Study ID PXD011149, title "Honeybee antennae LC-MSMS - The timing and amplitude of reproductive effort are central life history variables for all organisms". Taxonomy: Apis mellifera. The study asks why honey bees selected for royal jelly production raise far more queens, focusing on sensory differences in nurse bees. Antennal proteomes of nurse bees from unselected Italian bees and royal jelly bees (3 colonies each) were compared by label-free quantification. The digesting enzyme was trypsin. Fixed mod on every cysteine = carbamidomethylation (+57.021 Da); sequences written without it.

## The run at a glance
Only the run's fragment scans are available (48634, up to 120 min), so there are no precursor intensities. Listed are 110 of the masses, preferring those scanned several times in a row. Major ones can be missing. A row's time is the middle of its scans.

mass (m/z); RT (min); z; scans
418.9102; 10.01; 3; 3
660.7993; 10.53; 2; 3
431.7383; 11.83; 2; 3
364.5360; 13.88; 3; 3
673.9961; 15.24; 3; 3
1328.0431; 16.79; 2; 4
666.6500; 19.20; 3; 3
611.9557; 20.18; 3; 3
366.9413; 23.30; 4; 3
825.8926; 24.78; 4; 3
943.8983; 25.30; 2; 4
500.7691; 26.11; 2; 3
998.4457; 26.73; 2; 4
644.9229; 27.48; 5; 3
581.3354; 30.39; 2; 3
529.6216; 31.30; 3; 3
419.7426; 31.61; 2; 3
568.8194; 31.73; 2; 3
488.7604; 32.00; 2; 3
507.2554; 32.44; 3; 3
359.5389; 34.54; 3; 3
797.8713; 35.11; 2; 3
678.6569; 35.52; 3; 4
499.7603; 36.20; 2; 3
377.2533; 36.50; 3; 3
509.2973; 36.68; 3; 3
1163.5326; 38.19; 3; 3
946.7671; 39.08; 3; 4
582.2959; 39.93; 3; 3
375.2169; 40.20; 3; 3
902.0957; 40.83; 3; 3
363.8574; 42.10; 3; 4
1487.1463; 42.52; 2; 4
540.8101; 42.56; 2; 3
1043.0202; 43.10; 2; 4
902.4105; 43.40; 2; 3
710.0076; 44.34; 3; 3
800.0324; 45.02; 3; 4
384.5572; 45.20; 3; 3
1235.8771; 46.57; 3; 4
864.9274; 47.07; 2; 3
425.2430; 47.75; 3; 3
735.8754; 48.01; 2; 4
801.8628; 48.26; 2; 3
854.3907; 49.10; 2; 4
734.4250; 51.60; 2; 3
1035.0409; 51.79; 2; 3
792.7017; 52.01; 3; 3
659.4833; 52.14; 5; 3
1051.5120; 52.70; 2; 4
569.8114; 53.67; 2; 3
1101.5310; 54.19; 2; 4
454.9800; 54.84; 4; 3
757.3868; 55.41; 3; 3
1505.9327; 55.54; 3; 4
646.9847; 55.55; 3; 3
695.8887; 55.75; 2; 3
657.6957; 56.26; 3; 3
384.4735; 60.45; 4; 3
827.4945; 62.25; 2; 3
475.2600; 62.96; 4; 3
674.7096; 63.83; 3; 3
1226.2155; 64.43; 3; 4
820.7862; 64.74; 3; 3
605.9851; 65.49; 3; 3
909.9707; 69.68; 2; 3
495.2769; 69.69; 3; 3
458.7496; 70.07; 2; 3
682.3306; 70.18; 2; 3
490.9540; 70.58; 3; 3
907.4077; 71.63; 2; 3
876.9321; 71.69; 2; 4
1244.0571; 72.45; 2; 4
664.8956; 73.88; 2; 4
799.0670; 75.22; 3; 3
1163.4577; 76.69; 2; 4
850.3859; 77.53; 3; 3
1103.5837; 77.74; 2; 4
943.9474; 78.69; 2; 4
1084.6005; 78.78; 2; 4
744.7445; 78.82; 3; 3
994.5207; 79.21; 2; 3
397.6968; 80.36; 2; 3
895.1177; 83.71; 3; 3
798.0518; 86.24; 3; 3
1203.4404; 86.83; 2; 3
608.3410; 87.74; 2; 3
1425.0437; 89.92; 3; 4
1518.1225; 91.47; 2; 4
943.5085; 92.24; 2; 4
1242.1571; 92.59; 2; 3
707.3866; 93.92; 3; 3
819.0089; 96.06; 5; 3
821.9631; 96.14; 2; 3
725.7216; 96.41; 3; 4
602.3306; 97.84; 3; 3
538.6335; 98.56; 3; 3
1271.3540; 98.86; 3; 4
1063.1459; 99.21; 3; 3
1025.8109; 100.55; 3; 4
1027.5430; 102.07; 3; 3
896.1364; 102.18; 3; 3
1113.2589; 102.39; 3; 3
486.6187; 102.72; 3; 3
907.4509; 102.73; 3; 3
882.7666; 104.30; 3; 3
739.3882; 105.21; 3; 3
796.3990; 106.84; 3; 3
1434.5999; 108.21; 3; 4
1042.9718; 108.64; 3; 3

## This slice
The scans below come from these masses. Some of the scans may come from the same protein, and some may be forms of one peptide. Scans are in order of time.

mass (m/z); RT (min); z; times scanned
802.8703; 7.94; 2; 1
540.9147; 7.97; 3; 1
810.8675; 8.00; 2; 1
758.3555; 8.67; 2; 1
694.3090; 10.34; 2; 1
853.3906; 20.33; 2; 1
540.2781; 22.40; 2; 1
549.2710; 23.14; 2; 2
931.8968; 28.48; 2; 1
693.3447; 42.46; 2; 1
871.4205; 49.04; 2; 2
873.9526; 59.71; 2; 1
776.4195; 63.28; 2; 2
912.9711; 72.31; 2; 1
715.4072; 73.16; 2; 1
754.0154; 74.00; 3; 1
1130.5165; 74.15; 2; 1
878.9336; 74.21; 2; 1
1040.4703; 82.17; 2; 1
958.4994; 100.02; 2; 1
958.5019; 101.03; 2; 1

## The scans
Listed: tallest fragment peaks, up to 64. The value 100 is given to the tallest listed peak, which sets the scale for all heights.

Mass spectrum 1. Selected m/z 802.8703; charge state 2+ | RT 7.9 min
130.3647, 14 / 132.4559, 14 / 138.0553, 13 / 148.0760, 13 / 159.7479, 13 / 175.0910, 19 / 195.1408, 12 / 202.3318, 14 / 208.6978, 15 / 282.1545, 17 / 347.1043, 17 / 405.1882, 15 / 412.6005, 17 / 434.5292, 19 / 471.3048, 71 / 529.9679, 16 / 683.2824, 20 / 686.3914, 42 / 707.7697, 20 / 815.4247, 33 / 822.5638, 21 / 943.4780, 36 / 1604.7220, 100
Annotated peaks: 471.3048 = y4 | 686.3914 = y6 | 815.4247 = y7 | 943.4780 = y8 | 175.0910 = a2
Rank 1: MADESQQESQPARK
Reliability: 90%

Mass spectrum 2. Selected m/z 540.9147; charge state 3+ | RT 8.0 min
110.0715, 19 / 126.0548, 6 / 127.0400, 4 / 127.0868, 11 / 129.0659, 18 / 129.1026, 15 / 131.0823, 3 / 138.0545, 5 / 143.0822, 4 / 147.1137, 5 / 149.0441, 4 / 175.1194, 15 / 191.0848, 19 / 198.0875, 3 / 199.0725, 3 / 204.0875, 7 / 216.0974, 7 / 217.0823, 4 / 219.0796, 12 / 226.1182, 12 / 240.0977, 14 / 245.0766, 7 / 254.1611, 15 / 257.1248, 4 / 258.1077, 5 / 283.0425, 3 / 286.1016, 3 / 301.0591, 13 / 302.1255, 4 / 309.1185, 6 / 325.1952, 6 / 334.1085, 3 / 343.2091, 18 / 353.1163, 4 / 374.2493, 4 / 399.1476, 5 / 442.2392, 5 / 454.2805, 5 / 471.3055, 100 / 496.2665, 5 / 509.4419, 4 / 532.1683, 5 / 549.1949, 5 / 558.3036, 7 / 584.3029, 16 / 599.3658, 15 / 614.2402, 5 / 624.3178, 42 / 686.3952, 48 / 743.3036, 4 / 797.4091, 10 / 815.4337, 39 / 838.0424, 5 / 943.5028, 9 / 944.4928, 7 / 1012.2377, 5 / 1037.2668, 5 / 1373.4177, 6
Compared with scan 1, the neutral mass is about 16.00 Da heavier. Shared peaks include scan 1's y4, y6 and y7.
Annotated peaks: 147.1137 = y1 | 374.2493 = y3 | 471.3055 = y4 | 599.3658 = y5 | 686.3952 = y6 | 815.4337 = y7 | 943.5028 = y8 | 219.0796 = b2 | 334.1085 = b3 | 129.1026 = y1-H2O | 454.2805 = y4-NH3 | 532.1683 = b5-H2O | 614.2402 = b6-CH4SO | 191.0848 = a2 | 198.0875 = SQ-H2O internal | 199.0725 = ES-H2O internal | 216.0974 = SQ internal | 217.0823 = ES internal | 226.1182 = QP internal | 240.0977 = QE-H2O internal | 245.0766 = DE internal | 257.1248 = QQ internal | 258.1077 = QE internal
Rank 1: M[Oxidation]ADESQQESQPARK
Reliability: 99%

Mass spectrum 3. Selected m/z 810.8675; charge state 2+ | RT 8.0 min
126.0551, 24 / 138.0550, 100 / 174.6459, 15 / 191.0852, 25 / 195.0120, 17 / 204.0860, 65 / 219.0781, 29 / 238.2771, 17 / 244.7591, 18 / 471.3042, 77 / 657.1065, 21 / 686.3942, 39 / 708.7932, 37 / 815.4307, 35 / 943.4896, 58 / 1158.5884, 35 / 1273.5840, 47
The same neutral mass as scan 2, at another charge and at about the same time. Shared peaks include scan 2's b2, y4, y6, y7 and y8.
Annotated peaks: 471.3042 = y4 | 686.3942 = y6 | 815.4307 = y7 | 943.4896 = y8 | 1158.5884 = y10 | 219.0781 = b2 | 191.0852 = a2
Rank 1: M[Oxidation]ADESQQESQPARK
Reliability: 90%

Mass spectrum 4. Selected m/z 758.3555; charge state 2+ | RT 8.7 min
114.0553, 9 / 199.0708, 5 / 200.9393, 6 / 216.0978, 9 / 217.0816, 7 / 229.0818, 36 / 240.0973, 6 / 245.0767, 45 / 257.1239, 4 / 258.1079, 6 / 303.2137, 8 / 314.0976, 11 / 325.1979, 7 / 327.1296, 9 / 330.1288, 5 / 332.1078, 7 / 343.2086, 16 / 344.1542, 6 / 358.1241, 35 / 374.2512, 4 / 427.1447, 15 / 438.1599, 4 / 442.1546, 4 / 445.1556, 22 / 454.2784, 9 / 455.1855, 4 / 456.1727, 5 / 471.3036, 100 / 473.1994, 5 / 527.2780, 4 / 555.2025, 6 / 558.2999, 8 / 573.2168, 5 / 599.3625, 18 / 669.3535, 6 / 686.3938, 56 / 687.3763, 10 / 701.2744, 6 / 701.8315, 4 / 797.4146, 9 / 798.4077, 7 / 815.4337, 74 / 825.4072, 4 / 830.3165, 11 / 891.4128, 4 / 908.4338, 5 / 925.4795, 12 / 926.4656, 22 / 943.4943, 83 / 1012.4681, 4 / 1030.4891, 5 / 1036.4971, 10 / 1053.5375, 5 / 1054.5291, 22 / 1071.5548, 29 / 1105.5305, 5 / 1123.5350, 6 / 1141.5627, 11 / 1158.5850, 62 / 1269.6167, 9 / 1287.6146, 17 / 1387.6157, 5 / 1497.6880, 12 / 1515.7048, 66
Relative to scan 1, this peptide measures about 89.03 Da lighter. Shared peaks include that scan's y4, y6, y7 and y8.
Annotated peaks: 303.2137 = y2 | 374.2512 = y3 | 471.3036 = y4 | 599.3625 = y5 | 686.3938 = y6 | 815.4337 = y7 | 943.4943 = y8 | 1071.5548 = y9 | 1158.5850 = y10 | 701.8315 = y12^2 | 114.0553 = b1 | 229.0818 = b2 | 358.1241 = b3 | 445.1556 = b4 | 573.2168 = b5 | 701.2744 = b6 | 830.3165 = b7 | 454.2784 = y4-NH3 | 798.4077 = y7-NH3 | 925.4795 = y8-H2O | 926.4656 = y8-NH3 | 1053.5375 = y9-H2O | 1054.5291 = y9-NH3 | 527.2780 = y9-H2O^2 | 1141.5627 = y10-NH3 | 1269.6167 = y11-H2O | 427.1447 = b4-H2O | 555.2025 = b5-H2O | 330.1288 = a3 | 1515.7048 = parent | 199.0708 = ES-H2O internal | 216.0978 = SQ internal | 217.0816 = ES internal | 240.0973 = QE-H2O internal | 245.0767 = DE internal | 257.1239 = QQ internal | 258.1079 = QE internal | 314.0976 = DES-H2O internal | 325.1979 = PAR internal | 332.1078 = DES internal | 344.1542 = SQQ internal | 473.1994 = ESQQ internal
Rank 1: [Acetyl]-ADESQQESQPARK
Reliability: 99%

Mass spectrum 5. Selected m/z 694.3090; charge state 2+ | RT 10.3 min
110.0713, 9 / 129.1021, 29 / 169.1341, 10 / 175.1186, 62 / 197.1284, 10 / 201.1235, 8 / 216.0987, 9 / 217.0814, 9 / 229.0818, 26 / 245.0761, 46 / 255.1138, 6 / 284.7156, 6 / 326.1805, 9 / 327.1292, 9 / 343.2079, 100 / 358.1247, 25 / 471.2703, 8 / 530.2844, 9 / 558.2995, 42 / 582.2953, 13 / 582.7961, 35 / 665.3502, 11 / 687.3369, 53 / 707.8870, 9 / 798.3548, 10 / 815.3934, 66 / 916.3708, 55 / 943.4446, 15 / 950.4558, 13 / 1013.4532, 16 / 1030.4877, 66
Against scan 4, this peptide measures about 128.09 Da lighter. Shared peaks include that scan's b2 and b3. Shifted by that mass: that scan's y2 to 175.1186 (y1 here), y4 to 343.2079 (y3 here), y5 to 471.2703 (y4 here), y6 to 558.2995 (y5 here), y7 to 687.3369 (y6 here).
Annotated peaks: 175.1186 = y1 | 343.2079 = y3 | 471.2703 = y4 | 558.2995 = y5 | 687.3369 = y6 | 815.3934 = y7 | 943.4446 = y8 | 1030.4877 = y9 | 229.0818 = b2 | 358.1247 = b3 | 326.1805 = y3-NH3 | 1013.4532 = y9-NH3 | 216.0987 = SQ internal | 217.0814 = ES internal | 245.0761 = DE internal
Rank 1: [Acetyl]-ADESQQESQPAR
Reliability: 99%

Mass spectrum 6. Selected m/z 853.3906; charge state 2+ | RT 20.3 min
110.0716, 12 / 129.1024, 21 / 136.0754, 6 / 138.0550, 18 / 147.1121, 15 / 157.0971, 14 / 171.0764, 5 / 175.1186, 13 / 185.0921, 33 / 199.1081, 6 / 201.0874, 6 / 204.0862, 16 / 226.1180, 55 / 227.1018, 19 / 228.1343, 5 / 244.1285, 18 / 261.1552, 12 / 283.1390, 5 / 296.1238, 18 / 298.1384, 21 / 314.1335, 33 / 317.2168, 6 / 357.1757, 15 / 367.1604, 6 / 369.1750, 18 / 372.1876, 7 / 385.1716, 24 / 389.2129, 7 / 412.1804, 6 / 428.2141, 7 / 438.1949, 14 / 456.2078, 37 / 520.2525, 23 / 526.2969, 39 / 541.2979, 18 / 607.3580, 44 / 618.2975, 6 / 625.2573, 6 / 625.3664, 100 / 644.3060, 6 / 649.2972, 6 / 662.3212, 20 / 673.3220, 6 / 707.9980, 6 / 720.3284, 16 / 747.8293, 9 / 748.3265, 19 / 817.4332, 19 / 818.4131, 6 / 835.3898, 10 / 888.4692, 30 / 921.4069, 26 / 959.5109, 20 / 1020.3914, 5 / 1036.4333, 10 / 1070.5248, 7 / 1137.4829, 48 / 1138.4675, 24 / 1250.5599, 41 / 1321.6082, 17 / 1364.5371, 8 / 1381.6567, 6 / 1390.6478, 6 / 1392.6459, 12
Annotated peaks: 147.1121 = y1 | 261.1552 = y2 | 389.2129 = y3 | 520.2525 = y4 | 649.2972 = y5 | 720.3284 = y6 | 921.4069 = y8 | 1036.4333 = y9 | 1137.4829 = y10 | 1250.5599 = y11 | 1321.6082 = y12 | 1392.6459 = y13 | 185.0921 = b2 | 314.1335 = b3 | 385.1716 = b4 | 456.2078 = b5 | 129.1024 = y1-H2O | 244.1285 = y2-NH3 | 372.1876 = y3-NH3 | 296.1238 = b3-H2O | 367.1604 = b4-H2O | 438.1949 = b5-H2O | 157.0971 = a2 | 357.1757 = a4 | 428.2141 = a5 | 298.1384 = PEA internal | 369.1750 = PEAA internal
Rank 1: SPEAAITDSNAEMQNK
Reliability: 99%

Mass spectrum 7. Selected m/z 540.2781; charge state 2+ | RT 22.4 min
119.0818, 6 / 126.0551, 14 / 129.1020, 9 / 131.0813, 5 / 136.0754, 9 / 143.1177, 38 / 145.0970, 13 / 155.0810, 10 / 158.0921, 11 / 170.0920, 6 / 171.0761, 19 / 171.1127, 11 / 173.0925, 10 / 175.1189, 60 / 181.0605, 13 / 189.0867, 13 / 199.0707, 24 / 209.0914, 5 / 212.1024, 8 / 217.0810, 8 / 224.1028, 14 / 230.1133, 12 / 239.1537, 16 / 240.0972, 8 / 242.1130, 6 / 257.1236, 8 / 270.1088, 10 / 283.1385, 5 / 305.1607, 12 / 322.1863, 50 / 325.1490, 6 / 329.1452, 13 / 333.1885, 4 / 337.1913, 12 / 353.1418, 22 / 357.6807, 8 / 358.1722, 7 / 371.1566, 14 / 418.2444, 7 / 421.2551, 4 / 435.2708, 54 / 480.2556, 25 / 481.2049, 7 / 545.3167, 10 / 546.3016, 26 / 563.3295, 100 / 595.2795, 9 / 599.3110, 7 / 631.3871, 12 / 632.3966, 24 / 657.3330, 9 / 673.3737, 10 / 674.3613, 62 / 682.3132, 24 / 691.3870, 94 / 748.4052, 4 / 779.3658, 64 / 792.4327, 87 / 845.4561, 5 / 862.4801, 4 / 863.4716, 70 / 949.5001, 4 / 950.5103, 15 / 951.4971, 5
Annotated peaks: 175.1189 = y1 | 322.1863 = y2 | 435.2708 = y3 | 563.3295 = y4 | 691.3870 = y5 | 792.4327 = y6 | 863.4716 = y7 | 950.5103 = y8 | 217.0810 = b2 | 158.0921 = y1-NH3 | 305.1607 = y2-NH3 | 418.2444 = y3-NH3 | 545.3167 = y4-H2O | 546.3016 = y4-NH3 | 674.3613 = y5-NH3 | 845.4561 = y7-H2O | 199.0707 = b2-H2O | 270.1088 = b3-H2O | 371.1566 = b4-H2O | 189.0867 = a2 | 145.0970 = AT-CO internal | 155.0810 = AT-H2O internal | 173.0925 = AT internal | 212.1024 = TQ-H2O internal | 230.1133 = TQ internal | 257.1236 = QQ internal | 358.1722 = TQQ internal
Rank 1: ESATQQLFR
Reliability: 99%
Likely co-fragmented peptide: GIEPSDFSAR [z=2] - 171.1127 = b2 | 333.1885 = y3 | 480.2556 = y4 | 595.2795 = y5 | 682.3132 = y6 | 779.3658 = y7

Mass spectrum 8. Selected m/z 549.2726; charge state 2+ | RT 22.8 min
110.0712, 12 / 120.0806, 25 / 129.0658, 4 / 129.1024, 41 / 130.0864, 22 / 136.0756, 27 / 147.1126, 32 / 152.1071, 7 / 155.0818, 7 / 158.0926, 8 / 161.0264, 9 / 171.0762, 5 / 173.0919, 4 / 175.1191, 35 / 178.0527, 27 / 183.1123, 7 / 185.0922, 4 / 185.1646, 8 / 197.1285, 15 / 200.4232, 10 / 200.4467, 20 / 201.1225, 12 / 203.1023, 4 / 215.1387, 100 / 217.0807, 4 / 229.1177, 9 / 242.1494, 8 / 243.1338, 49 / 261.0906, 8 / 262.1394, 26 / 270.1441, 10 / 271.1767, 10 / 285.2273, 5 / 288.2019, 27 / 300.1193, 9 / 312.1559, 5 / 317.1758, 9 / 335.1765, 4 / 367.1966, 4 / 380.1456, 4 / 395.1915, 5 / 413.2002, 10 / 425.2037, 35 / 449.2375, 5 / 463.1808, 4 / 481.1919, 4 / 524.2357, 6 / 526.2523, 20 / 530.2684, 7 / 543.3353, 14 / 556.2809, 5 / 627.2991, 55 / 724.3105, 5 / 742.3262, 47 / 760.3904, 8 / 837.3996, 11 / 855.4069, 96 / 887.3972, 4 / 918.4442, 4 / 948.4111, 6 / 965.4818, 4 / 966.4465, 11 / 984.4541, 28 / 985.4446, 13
Annotated peaks: 147.1126 = y1 | 262.1394 = y2 | 425.2037 = y3 | 526.2523 = y4 | 627.2991 = y5 | 742.3262 = y6 | 855.4069 = y7 | 984.4541 = y8 | 243.1338 = b2 | 129.1024 = y1-H2O | 130.0864 = y1-NH3 | 724.3105 = y6-H2O | 837.3996 = y7-H2O | 966.4465 = y8-H2O | 215.1387 = a2 | 185.0922 = TT-H2O internal | 201.1225 = LD-CO internal | 203.1023 = TT internal | 217.0807 = DT internal | 229.1177 = LD internal | 380.1456 = TYD internal | 481.1919 = DTTY internal | 136.0756 = imm Y
Rank 1: LELDTTYDK
Reliability: 99%

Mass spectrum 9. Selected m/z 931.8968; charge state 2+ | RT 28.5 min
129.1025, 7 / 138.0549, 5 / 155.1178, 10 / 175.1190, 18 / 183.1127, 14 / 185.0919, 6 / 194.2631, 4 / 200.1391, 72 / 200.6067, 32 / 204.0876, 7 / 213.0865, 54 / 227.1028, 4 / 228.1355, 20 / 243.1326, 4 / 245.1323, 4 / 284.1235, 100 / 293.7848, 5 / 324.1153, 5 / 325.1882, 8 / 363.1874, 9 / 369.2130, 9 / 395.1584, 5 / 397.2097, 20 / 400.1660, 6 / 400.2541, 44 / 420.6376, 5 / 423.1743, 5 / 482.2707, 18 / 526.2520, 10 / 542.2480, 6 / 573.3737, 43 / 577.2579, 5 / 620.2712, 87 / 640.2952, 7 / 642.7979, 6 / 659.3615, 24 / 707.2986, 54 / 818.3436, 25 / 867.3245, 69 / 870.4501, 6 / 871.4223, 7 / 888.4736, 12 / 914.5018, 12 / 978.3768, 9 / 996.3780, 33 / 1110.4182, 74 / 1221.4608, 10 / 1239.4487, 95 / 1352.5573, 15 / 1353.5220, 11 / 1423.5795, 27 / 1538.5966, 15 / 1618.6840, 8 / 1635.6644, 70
Annotated peaks: 363.1874 = y3 | 620.2712 = y5 | 707.2986 = y6 | 867.3245 = y7 | 996.3780 = y8 | 1110.4182 = y9 | 1239.4487 = y10 | 1352.5573 = y11 | 1423.5795 = y12 | 1538.5966 = y13 | 1635.6644 = y14 | 818.3436 = y14^2 | 228.1355 = b2 | 325.1882 = b3 | 129.1025 = y1-H2O | 978.3768 = y8-H2O | 1221.4608 = y10-H2O | 200.1391 = a2 | 185.0919 = SP internal | 213.0865 = PD internal | 243.1326 = LE internal | 284.1235 = PDA internal | 397.2097 = LPDA internal | 526.2520 = PDALE internal | 640.2952 = PDALEN internal
Rank 1: NLPDALENECSPCSEK
Reliability: 99%

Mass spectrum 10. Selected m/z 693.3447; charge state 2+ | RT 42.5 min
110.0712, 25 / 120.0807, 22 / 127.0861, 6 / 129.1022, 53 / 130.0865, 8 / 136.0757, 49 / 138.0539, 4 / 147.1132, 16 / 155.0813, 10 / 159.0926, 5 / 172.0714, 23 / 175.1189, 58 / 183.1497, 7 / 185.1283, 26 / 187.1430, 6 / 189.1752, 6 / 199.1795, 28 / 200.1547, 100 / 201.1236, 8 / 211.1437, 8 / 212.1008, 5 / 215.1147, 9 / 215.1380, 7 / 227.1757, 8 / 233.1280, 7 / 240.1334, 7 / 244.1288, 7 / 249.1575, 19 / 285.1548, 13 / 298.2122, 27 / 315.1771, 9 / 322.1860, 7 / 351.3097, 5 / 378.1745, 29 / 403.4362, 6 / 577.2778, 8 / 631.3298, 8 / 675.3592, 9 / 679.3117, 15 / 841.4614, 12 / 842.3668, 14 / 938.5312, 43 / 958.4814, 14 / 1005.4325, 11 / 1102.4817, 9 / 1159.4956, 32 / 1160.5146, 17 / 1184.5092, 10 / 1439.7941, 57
Annotated peaks: 175.1189 = y1 | 322.1860 = y2 | 679.3117 = y5 | 842.3668 = y6 | 1005.4325 = y7 | 1102.4817 = y8 | 1159.4956 = y9 | 227.1757 = b2 | 199.1795 = a2 | 120.0807 = imm F | 136.0757 = imm Y
Rank 1: ILGPYYNNEFR
Reliability: 99%

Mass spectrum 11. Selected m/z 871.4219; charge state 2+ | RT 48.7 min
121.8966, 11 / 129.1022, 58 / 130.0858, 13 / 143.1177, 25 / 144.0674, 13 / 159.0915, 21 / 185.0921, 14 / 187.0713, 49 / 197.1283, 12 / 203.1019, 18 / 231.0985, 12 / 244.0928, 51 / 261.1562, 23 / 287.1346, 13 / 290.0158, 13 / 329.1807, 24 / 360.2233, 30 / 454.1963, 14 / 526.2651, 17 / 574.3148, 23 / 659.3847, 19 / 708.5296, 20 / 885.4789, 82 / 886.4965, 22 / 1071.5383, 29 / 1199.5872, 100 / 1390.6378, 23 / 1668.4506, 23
Annotated peaks: 261.1562 = y2 | 360.2233 = y3 | 659.3847 = y5 | 885.4789 = y7 | 1071.5383 = y9 | 1199.5872 = y11 | 187.0713 = b2 | 244.0928 = b3 | 129.1022 = y1-H2O | 130.0858 = y1-NH3 | 454.1963 = b5-H2O | 526.2651 = PEWI internal | 159.0915 = imm W
Rank 1: GEGIDAGAGEPEWIVNK
Reliability: 99%

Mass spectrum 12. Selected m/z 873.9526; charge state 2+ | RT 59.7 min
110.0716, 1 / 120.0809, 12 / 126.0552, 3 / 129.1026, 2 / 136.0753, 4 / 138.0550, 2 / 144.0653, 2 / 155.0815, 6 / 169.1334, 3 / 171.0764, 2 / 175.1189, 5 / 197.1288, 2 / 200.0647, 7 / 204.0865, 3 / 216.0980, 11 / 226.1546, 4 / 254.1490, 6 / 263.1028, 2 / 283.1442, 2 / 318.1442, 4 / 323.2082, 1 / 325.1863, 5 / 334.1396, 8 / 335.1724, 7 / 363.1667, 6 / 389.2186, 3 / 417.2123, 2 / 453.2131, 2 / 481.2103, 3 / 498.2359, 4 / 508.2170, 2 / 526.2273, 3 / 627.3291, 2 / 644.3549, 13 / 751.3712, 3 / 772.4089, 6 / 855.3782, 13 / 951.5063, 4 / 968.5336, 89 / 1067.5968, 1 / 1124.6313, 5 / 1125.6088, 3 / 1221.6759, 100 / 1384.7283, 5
Annotated peaks: 175.1189 = y1 | 644.3549 = y5 | 772.4089 = y6 | 968.5336 = y8 | 1067.5968 = y9 | 1124.6313 = y10 | 1221.6759 = y11 | 1384.7283 = y12 | 216.0980 = b3 | 363.1667 = b4 | 526.2273 = b5 | 627.3291 = y5-NH3 | 951.5063 = y8-NH3 | 508.2170 = b5-H2O | 335.1724 = a4 | 498.2359 = a5 | 155.0815 = PG internal | 169.1334 = VP-CO internal | 197.1288 = VP internal | 254.1490 = PGV internal | 318.1442 = YPG internal | 325.1863 = PVQ internal | 417.2123 = YPGV internal | 120.0809 = imm F | 136.0753 = imm Y
Rank 1: SGAFYPGVPVQPVCIR
Reliability: 99%

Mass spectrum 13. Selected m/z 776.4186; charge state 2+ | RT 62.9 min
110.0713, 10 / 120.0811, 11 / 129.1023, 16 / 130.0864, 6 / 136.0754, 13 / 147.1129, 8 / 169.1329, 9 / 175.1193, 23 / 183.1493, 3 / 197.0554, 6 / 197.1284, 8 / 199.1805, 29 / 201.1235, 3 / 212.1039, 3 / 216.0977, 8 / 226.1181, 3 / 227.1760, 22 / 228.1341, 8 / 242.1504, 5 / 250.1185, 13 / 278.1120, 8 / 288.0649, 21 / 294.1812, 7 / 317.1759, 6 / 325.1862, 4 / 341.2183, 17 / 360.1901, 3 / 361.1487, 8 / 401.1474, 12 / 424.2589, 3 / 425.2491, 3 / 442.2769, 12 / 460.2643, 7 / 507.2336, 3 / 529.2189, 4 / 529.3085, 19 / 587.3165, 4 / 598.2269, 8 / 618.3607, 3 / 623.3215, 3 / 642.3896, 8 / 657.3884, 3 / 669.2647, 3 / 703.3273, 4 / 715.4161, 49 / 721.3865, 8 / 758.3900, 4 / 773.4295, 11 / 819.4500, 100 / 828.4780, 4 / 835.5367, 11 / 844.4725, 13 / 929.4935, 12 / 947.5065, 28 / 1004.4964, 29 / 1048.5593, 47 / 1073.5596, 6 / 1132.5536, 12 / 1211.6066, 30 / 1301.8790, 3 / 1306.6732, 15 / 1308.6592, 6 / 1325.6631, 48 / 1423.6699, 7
Annotated peaks: 175.1193 = y1 | 460.2643 = y3 | 623.3215 = y4 | 819.4500 = y6 | 947.5065 = y7 | 1048.5593 = y8 | 1211.6066 = y9 | 1325.6631 = y10 | 227.1760 = b2 | 341.2183 = b3 | 929.4935 = b8 | 1308.6592 = y10-NH3 | 587.3165 = b5-H2O | 199.1805 = a2 | 169.1329 = PV-CO internal | 197.1284 = PV internal | 226.1181 = QP internal | 228.1341 = IN internal | 250.1185 = NY-CO internal | 278.1120 = NY internal | 325.1862 = QPV internal | 360.1901 = PVY internal | 136.0754 = imm Y
Rank 1: LINYTQPVYVWR
Reliability: 99%

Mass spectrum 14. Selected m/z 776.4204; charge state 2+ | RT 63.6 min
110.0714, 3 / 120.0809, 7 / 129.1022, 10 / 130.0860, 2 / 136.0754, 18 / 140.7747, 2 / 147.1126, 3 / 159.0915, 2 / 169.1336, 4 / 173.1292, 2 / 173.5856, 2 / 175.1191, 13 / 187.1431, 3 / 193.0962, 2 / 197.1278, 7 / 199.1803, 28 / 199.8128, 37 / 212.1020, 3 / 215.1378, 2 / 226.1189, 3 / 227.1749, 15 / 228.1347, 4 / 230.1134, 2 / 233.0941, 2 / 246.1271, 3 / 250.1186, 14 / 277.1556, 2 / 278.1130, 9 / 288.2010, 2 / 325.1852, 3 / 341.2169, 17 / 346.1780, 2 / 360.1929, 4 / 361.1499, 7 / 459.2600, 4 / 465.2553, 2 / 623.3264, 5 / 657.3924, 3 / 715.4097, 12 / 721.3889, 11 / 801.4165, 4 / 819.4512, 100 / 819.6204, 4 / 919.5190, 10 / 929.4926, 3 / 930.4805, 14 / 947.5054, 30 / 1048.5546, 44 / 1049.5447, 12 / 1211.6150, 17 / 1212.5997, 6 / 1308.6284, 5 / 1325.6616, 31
The same precursor as scan 13. Shared peaks include that scan's b3, y1, y4, y6, y7, y8, y9 and y10.
Annotated peaks: 175.1191 = y1 | 623.3264 = y4 | 819.4512 = y6 | 947.5054 = y7 | 1048.5546 = y8 | 1211.6150 = y9 | 1325.6616 = y10 | 227.1749 = b2 | 341.2169 = b3 | 930.4805 = y7-NH3 | 1308.6284 = y10-NH3 | 199.1803 = a2 | 169.1336 = PV-CO internal | 197.1278 = PV internal | 212.1020 = TQ-H2O internal | 226.1189 = QP internal | 228.1347 = IN internal | 230.1134 = TQ internal | 250.1186 = NY-CO internal | 278.1130 = NY internal | 325.1852 = QPV internal | 360.1929 = PVY internal | 459.2600 = PVYV internal | 136.0754 = imm Y | 159.0915 = imm W
Rank 1: LINYTQPVYVWR
Reliability: 99%

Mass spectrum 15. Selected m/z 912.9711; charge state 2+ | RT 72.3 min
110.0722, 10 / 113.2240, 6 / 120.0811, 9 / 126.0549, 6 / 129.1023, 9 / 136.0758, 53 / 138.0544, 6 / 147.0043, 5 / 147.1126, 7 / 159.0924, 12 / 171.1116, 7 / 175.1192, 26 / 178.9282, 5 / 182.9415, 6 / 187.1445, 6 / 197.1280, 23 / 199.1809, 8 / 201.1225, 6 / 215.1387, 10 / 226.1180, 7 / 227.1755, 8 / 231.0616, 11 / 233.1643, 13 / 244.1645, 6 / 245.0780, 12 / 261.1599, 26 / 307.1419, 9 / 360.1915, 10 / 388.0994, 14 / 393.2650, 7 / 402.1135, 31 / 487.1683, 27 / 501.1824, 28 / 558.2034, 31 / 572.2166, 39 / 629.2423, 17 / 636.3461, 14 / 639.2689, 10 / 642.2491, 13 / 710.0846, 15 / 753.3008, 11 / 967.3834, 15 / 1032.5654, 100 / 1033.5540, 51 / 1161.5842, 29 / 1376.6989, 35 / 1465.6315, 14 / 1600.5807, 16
Annotated peaks: 175.1192 = y1 | 636.3461 = y6 | 1032.5654 = y9 | 1376.6989 = y12 | 215.1387 = b2 | 197.1280 = b2-H2O | 360.1915 = b3-H2O | 187.1445 = a2 | 120.0811 = imm F | 136.0758 = imm Y | 159.0924 = imm W
Rank 1: ITYASQEPWLFAGSVR
Reliability: 90%

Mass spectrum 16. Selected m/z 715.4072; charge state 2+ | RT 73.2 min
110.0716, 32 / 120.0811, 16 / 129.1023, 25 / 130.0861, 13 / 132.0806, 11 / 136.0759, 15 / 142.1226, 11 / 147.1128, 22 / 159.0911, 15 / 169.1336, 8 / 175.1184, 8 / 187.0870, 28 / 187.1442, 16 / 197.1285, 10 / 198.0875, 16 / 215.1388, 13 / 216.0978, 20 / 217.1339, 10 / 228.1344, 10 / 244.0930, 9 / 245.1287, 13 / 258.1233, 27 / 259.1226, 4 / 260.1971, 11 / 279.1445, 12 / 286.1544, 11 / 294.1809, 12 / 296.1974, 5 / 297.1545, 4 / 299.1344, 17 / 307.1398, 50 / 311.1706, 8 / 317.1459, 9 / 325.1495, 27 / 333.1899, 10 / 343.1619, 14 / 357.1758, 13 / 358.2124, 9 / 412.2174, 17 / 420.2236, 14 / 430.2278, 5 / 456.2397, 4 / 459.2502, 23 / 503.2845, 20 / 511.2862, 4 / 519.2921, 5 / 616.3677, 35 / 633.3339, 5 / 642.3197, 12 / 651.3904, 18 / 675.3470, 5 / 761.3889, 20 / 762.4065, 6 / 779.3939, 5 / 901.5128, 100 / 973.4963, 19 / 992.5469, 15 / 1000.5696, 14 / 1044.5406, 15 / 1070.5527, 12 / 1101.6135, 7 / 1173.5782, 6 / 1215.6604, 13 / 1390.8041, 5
Annotated peaks: 147.1128 = y1 | 260.1971 = y2 | 503.2845 = y4 | 616.3677 = y5 | 901.5128 = y7 | 1000.5696 = y8 | 1101.6135 = y9 | 1215.6604 = y10 | 215.1388 = b2 | 430.2278 = b4 | 129.1023 = y1-H2O | 130.0861 = y1-NH3 | 197.1285 = b2-H2O | 311.1706 = b3-H2O | 412.2174 = b4-H2O | 511.2862 = b5-H2O | 187.1442 = a2 | 299.1344 = TNT-H2O internal | 317.1459 = TNT internal | 357.1758 = LNE internal | 159.0911 = imm W
Rank 1: LTNTVWVLNELK
Reliability: 99%

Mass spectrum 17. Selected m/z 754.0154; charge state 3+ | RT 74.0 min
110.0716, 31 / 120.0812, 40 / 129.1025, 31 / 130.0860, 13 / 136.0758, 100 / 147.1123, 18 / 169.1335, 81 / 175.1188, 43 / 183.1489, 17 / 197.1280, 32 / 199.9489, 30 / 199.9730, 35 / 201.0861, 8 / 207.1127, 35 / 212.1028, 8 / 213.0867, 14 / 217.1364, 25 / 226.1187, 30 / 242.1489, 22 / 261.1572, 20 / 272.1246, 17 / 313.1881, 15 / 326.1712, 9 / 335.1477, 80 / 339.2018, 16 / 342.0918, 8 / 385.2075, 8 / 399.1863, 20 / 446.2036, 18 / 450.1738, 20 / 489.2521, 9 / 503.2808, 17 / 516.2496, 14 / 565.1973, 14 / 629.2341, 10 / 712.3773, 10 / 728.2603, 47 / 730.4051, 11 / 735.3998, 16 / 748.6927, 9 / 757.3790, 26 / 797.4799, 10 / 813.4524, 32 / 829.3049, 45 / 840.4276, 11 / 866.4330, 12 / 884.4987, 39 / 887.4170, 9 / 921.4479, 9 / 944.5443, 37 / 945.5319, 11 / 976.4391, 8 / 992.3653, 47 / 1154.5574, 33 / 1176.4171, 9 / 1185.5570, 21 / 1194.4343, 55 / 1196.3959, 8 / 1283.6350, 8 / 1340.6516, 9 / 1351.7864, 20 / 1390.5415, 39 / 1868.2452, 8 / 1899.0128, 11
Annotated peaks: 175.1188 = y1 | 335.1477 = y2 | 450.1738 = y3 | 565.1973 = y4 | 728.2603 = y5 | 829.3049 = y6 | 992.3653 = y7 | 1194.4343 = y9 | 1390.5415 = y11 | 516.2496 = b5 | 757.3790 = b7 | 1176.4171 = y9-H2O | 217.1364 = a2 | 339.2018 = QIP internal | 385.2075 = AEAL internal | 399.1863 = PVSD internal | 136.0758 = imm Y
Rank 1: LMAEALQIPVSDYTYDDCR
Reliability: 99%

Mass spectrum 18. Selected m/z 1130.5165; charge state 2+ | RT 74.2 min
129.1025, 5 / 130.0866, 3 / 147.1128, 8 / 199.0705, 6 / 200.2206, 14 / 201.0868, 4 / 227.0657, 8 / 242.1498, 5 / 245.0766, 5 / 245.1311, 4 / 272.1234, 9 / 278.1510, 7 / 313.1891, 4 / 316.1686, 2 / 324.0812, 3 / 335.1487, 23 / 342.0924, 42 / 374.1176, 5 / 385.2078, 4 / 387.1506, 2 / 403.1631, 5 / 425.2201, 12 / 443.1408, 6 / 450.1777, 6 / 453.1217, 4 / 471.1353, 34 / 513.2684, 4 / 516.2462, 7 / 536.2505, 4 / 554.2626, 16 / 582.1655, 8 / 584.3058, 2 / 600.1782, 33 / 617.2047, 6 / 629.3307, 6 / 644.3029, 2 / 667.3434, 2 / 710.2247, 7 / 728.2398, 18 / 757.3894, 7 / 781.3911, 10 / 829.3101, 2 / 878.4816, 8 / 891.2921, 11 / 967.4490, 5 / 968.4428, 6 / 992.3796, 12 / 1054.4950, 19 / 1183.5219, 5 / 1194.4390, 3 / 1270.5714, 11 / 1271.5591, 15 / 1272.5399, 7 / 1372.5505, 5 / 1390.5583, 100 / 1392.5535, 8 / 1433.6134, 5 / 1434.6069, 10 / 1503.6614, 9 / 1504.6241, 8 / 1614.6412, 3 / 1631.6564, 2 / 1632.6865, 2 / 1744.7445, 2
Same neutral mass as scan 17, at another charge and at about the same time. Shared peaks include scan 17's b5, b7, y2, y3, y6, y7, y9 and y11.
Annotated peaks: 335.1487 = y2 | 450.1777 = y3 | 829.3101 = y6 | 992.3796 = y7 | 1194.4390 = y9 | 1390.5583 = y11 | 1503.6614 = y12 | 245.1311 = b2 | 316.1686 = b3 | 516.2462 = b5 | 629.3307 = b6 | 757.3894 = b7 | 1372.5505 = y11-H2O | 272.1234 = AEA internal | 313.1891 = ALQ internal | 385.2078 = AEAL internal | 403.1631 = MAEA internal
Rank 1: LMAEALQIPVSDYTYDDCR
Reliability: 99%

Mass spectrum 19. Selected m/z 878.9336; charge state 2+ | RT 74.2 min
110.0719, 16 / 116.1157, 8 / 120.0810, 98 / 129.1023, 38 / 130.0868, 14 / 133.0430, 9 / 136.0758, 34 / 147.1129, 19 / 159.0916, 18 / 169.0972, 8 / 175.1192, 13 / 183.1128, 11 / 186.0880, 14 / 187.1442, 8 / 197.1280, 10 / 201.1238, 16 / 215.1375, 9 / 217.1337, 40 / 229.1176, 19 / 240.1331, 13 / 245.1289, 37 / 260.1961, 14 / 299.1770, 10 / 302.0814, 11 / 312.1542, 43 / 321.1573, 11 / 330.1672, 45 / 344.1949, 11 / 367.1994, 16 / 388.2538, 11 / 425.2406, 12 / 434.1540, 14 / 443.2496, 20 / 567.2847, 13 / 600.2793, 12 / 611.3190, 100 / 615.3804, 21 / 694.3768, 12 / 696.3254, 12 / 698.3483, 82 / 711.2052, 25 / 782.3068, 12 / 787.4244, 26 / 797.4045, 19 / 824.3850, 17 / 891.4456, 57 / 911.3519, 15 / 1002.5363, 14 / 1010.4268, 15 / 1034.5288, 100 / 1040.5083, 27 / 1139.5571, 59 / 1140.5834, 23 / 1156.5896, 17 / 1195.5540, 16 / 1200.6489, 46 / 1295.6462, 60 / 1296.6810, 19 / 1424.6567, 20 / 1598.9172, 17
Annotated peaks: 147.1129 = y1 | 367.1994 = y3 | 611.3190 = y5 | 698.3483 = y6 | 797.4045 = y7 | 1040.5083 = y9 | 1139.5571 = y10 | 1295.6462 = y12 | 186.0880 = b3 | 129.1023 = y1-H2O | 130.0868 = y1-NH3 | 600.2793 = b7-H2O | 120.0810 = imm F | 136.0758 = imm Y
Rank 1: GGAFEGVVDQVSPFGYK
Reliability: 99%
Likely co-fragmented peptide: LDTLLAQTLGNNIQIK [z=2] - 229.1176 = b2 | 260.1961 = y2 | 330.1672 = b3 | 388.2538 = y3 | 443.2496 = b4 | 615.3804 = y5

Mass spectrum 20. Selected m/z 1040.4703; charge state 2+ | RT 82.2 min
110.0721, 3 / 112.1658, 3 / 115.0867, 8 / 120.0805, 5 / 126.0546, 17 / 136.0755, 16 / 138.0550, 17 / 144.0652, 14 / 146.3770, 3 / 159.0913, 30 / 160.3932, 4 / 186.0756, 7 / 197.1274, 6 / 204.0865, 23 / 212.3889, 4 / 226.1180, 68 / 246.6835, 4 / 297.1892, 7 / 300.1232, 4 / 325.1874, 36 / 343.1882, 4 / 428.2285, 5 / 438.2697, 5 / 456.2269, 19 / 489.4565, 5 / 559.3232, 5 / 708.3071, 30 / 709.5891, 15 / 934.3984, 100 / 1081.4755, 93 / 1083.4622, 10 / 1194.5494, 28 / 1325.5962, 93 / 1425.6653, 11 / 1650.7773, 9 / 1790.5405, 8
Annotated peaks: 708.3071 = y6 | 934.3984 = y8 | 1081.4755 = y9 | 1194.5494 = y10 | 1325.5962 = y11 | 226.1180 = PQ internal | 325.1874 = PQV internal | 456.2269 = PQVM internal | 120.0805 = imm F | 159.0913 = imm W
Rank 1: EDWPQVMIFPEGTCTNR
Reliability: 90%

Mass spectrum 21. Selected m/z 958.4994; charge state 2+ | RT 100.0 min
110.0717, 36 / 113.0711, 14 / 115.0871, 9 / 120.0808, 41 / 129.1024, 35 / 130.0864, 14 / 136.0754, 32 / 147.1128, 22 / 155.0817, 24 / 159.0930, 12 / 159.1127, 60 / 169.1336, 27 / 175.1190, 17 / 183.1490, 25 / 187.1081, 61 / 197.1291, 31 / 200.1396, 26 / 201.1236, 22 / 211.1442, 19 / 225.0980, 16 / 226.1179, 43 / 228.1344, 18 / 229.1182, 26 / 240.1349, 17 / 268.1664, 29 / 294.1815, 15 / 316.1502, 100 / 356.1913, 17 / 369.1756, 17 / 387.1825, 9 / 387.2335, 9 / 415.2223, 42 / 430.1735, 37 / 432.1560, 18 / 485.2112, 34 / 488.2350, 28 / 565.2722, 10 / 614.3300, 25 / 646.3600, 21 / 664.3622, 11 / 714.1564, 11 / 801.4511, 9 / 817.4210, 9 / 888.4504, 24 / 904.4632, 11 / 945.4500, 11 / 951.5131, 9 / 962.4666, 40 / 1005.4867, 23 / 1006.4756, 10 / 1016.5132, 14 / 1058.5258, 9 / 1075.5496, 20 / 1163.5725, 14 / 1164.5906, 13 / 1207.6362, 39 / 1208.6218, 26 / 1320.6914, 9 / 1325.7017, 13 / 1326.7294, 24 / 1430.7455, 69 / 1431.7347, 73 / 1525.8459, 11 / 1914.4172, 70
Annotated peaks: 356.1913 = y3 | 817.4210 = y7 | 888.4504 = y8 | 1016.5132 = y9 | 1163.5725 = y10 | 1430.7455 = y13 | 187.1081 = b2 | 316.1502 = b3 | 415.2223 = b4 | 225.0980 = y2-H2O | 159.1127 = a2 | 226.1179 = APG internal | 268.1664 = VAP internal | 614.3300 = PGIFQA internal | 110.0717 = imm H | 120.0808 = imm F | 136.0754 = imm Y
Rank 1: SVEVAPGIFQAYNAILHS
Reliability: 99%

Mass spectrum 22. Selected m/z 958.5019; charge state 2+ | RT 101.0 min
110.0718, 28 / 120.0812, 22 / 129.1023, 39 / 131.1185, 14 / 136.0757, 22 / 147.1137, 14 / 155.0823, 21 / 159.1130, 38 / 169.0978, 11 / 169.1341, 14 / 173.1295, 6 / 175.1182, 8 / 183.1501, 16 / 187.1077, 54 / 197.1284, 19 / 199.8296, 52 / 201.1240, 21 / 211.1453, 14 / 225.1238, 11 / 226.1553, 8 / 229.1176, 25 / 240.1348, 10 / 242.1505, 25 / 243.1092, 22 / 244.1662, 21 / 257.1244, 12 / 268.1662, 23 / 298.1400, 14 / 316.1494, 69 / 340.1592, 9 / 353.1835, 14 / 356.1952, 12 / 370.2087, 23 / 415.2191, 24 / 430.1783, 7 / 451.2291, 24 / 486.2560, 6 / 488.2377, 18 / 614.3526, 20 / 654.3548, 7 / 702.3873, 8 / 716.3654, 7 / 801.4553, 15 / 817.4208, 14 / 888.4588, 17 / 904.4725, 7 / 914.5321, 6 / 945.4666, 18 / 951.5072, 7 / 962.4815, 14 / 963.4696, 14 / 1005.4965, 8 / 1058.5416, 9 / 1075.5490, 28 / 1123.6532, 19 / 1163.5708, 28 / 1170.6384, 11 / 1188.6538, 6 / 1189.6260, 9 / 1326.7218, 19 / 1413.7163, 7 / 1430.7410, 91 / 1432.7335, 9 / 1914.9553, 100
Same precursor as scan 21. The peaks in common include scan 21's b2, b3, b4, y3, y7, y8 and y13.
Annotated peaks: 243.1092 = y2 | 356.1952 = y3 | 654.3548 = y6 | 817.4208 = y7 | 888.4588 = y8 | 1430.7410 = y13 | 187.1077 = b2 | 316.1494 = b3 | 415.2191 = b4 | 486.2560 = b5 | 1413.7163 = y13-NH3 | 169.0978 = b2-H2O | 298.1400 = b3-H2O | 159.1130 = a2 | 268.1662 = VAP internal | 110.0718 = imm H | 120.0812 = imm F | 136.0757 = imm Y
Rank 1: SVEVAPGIFQAYNAILHS
Reliability: 99%

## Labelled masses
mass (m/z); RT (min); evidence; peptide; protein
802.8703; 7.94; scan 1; MADESQQESQPARK; Uncharacterized protein LOC100577682 (A0A7M7GA32)
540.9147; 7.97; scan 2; M[Oxidation]ADESQQESQPARK; Uncharacterized protein LOC100577682 (A0A7M7GA32)
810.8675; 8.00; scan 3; M[Oxidation]ADESQQESQPARK; Uncharacterized protein LOC100577682 (A0A7M7GA32)
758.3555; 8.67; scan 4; [Acetyl]-ADESQQESQPARK; Uncharacterized protein LOC100577682 (A0A7M7GA32)
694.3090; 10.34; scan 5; [Acetyl]-ADESQQESQPAR; Uncharacterized protein LOC100577682 (A0A7M7GA32)
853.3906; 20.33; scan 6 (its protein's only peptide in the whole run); SPEAAITDSNAEMQNK; Protein VAC14 homolog (A0A7M7SNK2) (rests on one peptide)
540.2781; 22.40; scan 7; ESATQQLFR; Lysophosphatidylcholine acyltransferase isoform X1 (A0A7M7LPB1)
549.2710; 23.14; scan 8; LELDTTYDK; Lysophosphatidylcholine acyltransferase isoform X1 (A0A7M7LPB1)
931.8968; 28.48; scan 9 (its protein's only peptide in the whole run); NLPDALENECSPCSEK; CSP4 (rests on one peptide)
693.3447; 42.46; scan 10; ILGPYYNNEFR; Uncharacterized protein LOC100577682 (A0A7M7GA32)
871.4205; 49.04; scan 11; GEGIDAGAGEPEWIVNK; EH domain-containing protein 3 (A0A7M7L949)
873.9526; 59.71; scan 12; SGAFYPGVPVQPVCIR; Lysophosphatidylcholine acyltransferase isoform X1 (A0A7M7LPB1)
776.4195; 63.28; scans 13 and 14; LINYTQPVYVWR; Lysophosphatidylcholine acyltransferase isoform X1 (A0A7M7LPB1)
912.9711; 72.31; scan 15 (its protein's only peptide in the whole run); ITYASQEPWLFAGSVR; Probable multidrug resistance-associated protein lethal(2)03659 (A0A7M7R464) (rests on one peptide)
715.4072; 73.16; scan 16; LTNTVWVLNELK; AP complex subunit beta (A0A7M7KXV0)
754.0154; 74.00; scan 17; LMAEALQIPVSDYTYDDCR; Lysophosphatidylcholine acyltransferase isoform X1 (A0A7M7LPB1)
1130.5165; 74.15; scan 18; LMAEALQIPVSDYTYDDCR; Lysophosphatidylcholine acyltransferase isoform X1 (A0A7M7LPB1)
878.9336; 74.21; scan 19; GGAFEGVVDQVSPFGYK; EH domain-containing protein 3 (A0A7M7L949)
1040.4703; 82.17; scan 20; EDWPQVMIFPEGTCTNR; Lysophosphatidylcholine acyltransferase isoform X1 (A0A7M7LPB1)
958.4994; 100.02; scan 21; SVEVAPGIFQAYNAILHS; AP complex subunit beta (A0A7M7KXV0)
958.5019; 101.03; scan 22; SVEVAPGIFQAYNAILHS; AP complex subunit beta (A0A7M7KXV0)

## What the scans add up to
- Scans 1, 2, 3, 4, 5 and 10: 4 peptides of Uncharacterized protein LOC100577682 (100577682, A0A7M7GA32). These scans cover residues 1-14 and 119-129 of its 168 residues.
- Scans 7, 8, 12, 13, 14, 17, 18 and 20: 6 peptides of Lysophosphatidylcholine acyltransferase isoform X1 (LOC550970, A0A7M7LPB1). These scans cover residues 32-40, 165-176, 197-213, 221-236, 296-314 and 378-386 of its 499 residues.
- Scans 11 and 19: 2 peptides of EH domain-containing protein 3 (LOC413012, A0A7M7L949). These scans cover residues 804-820 and 822-838 of its 928 residues.
- Scans 16, 21 and 22: 2 peptides of AP complex subunit beta (LOC726187, A0A7M7KXV0). These scans cover residues 888-899 and 915-932 of its 932 residues.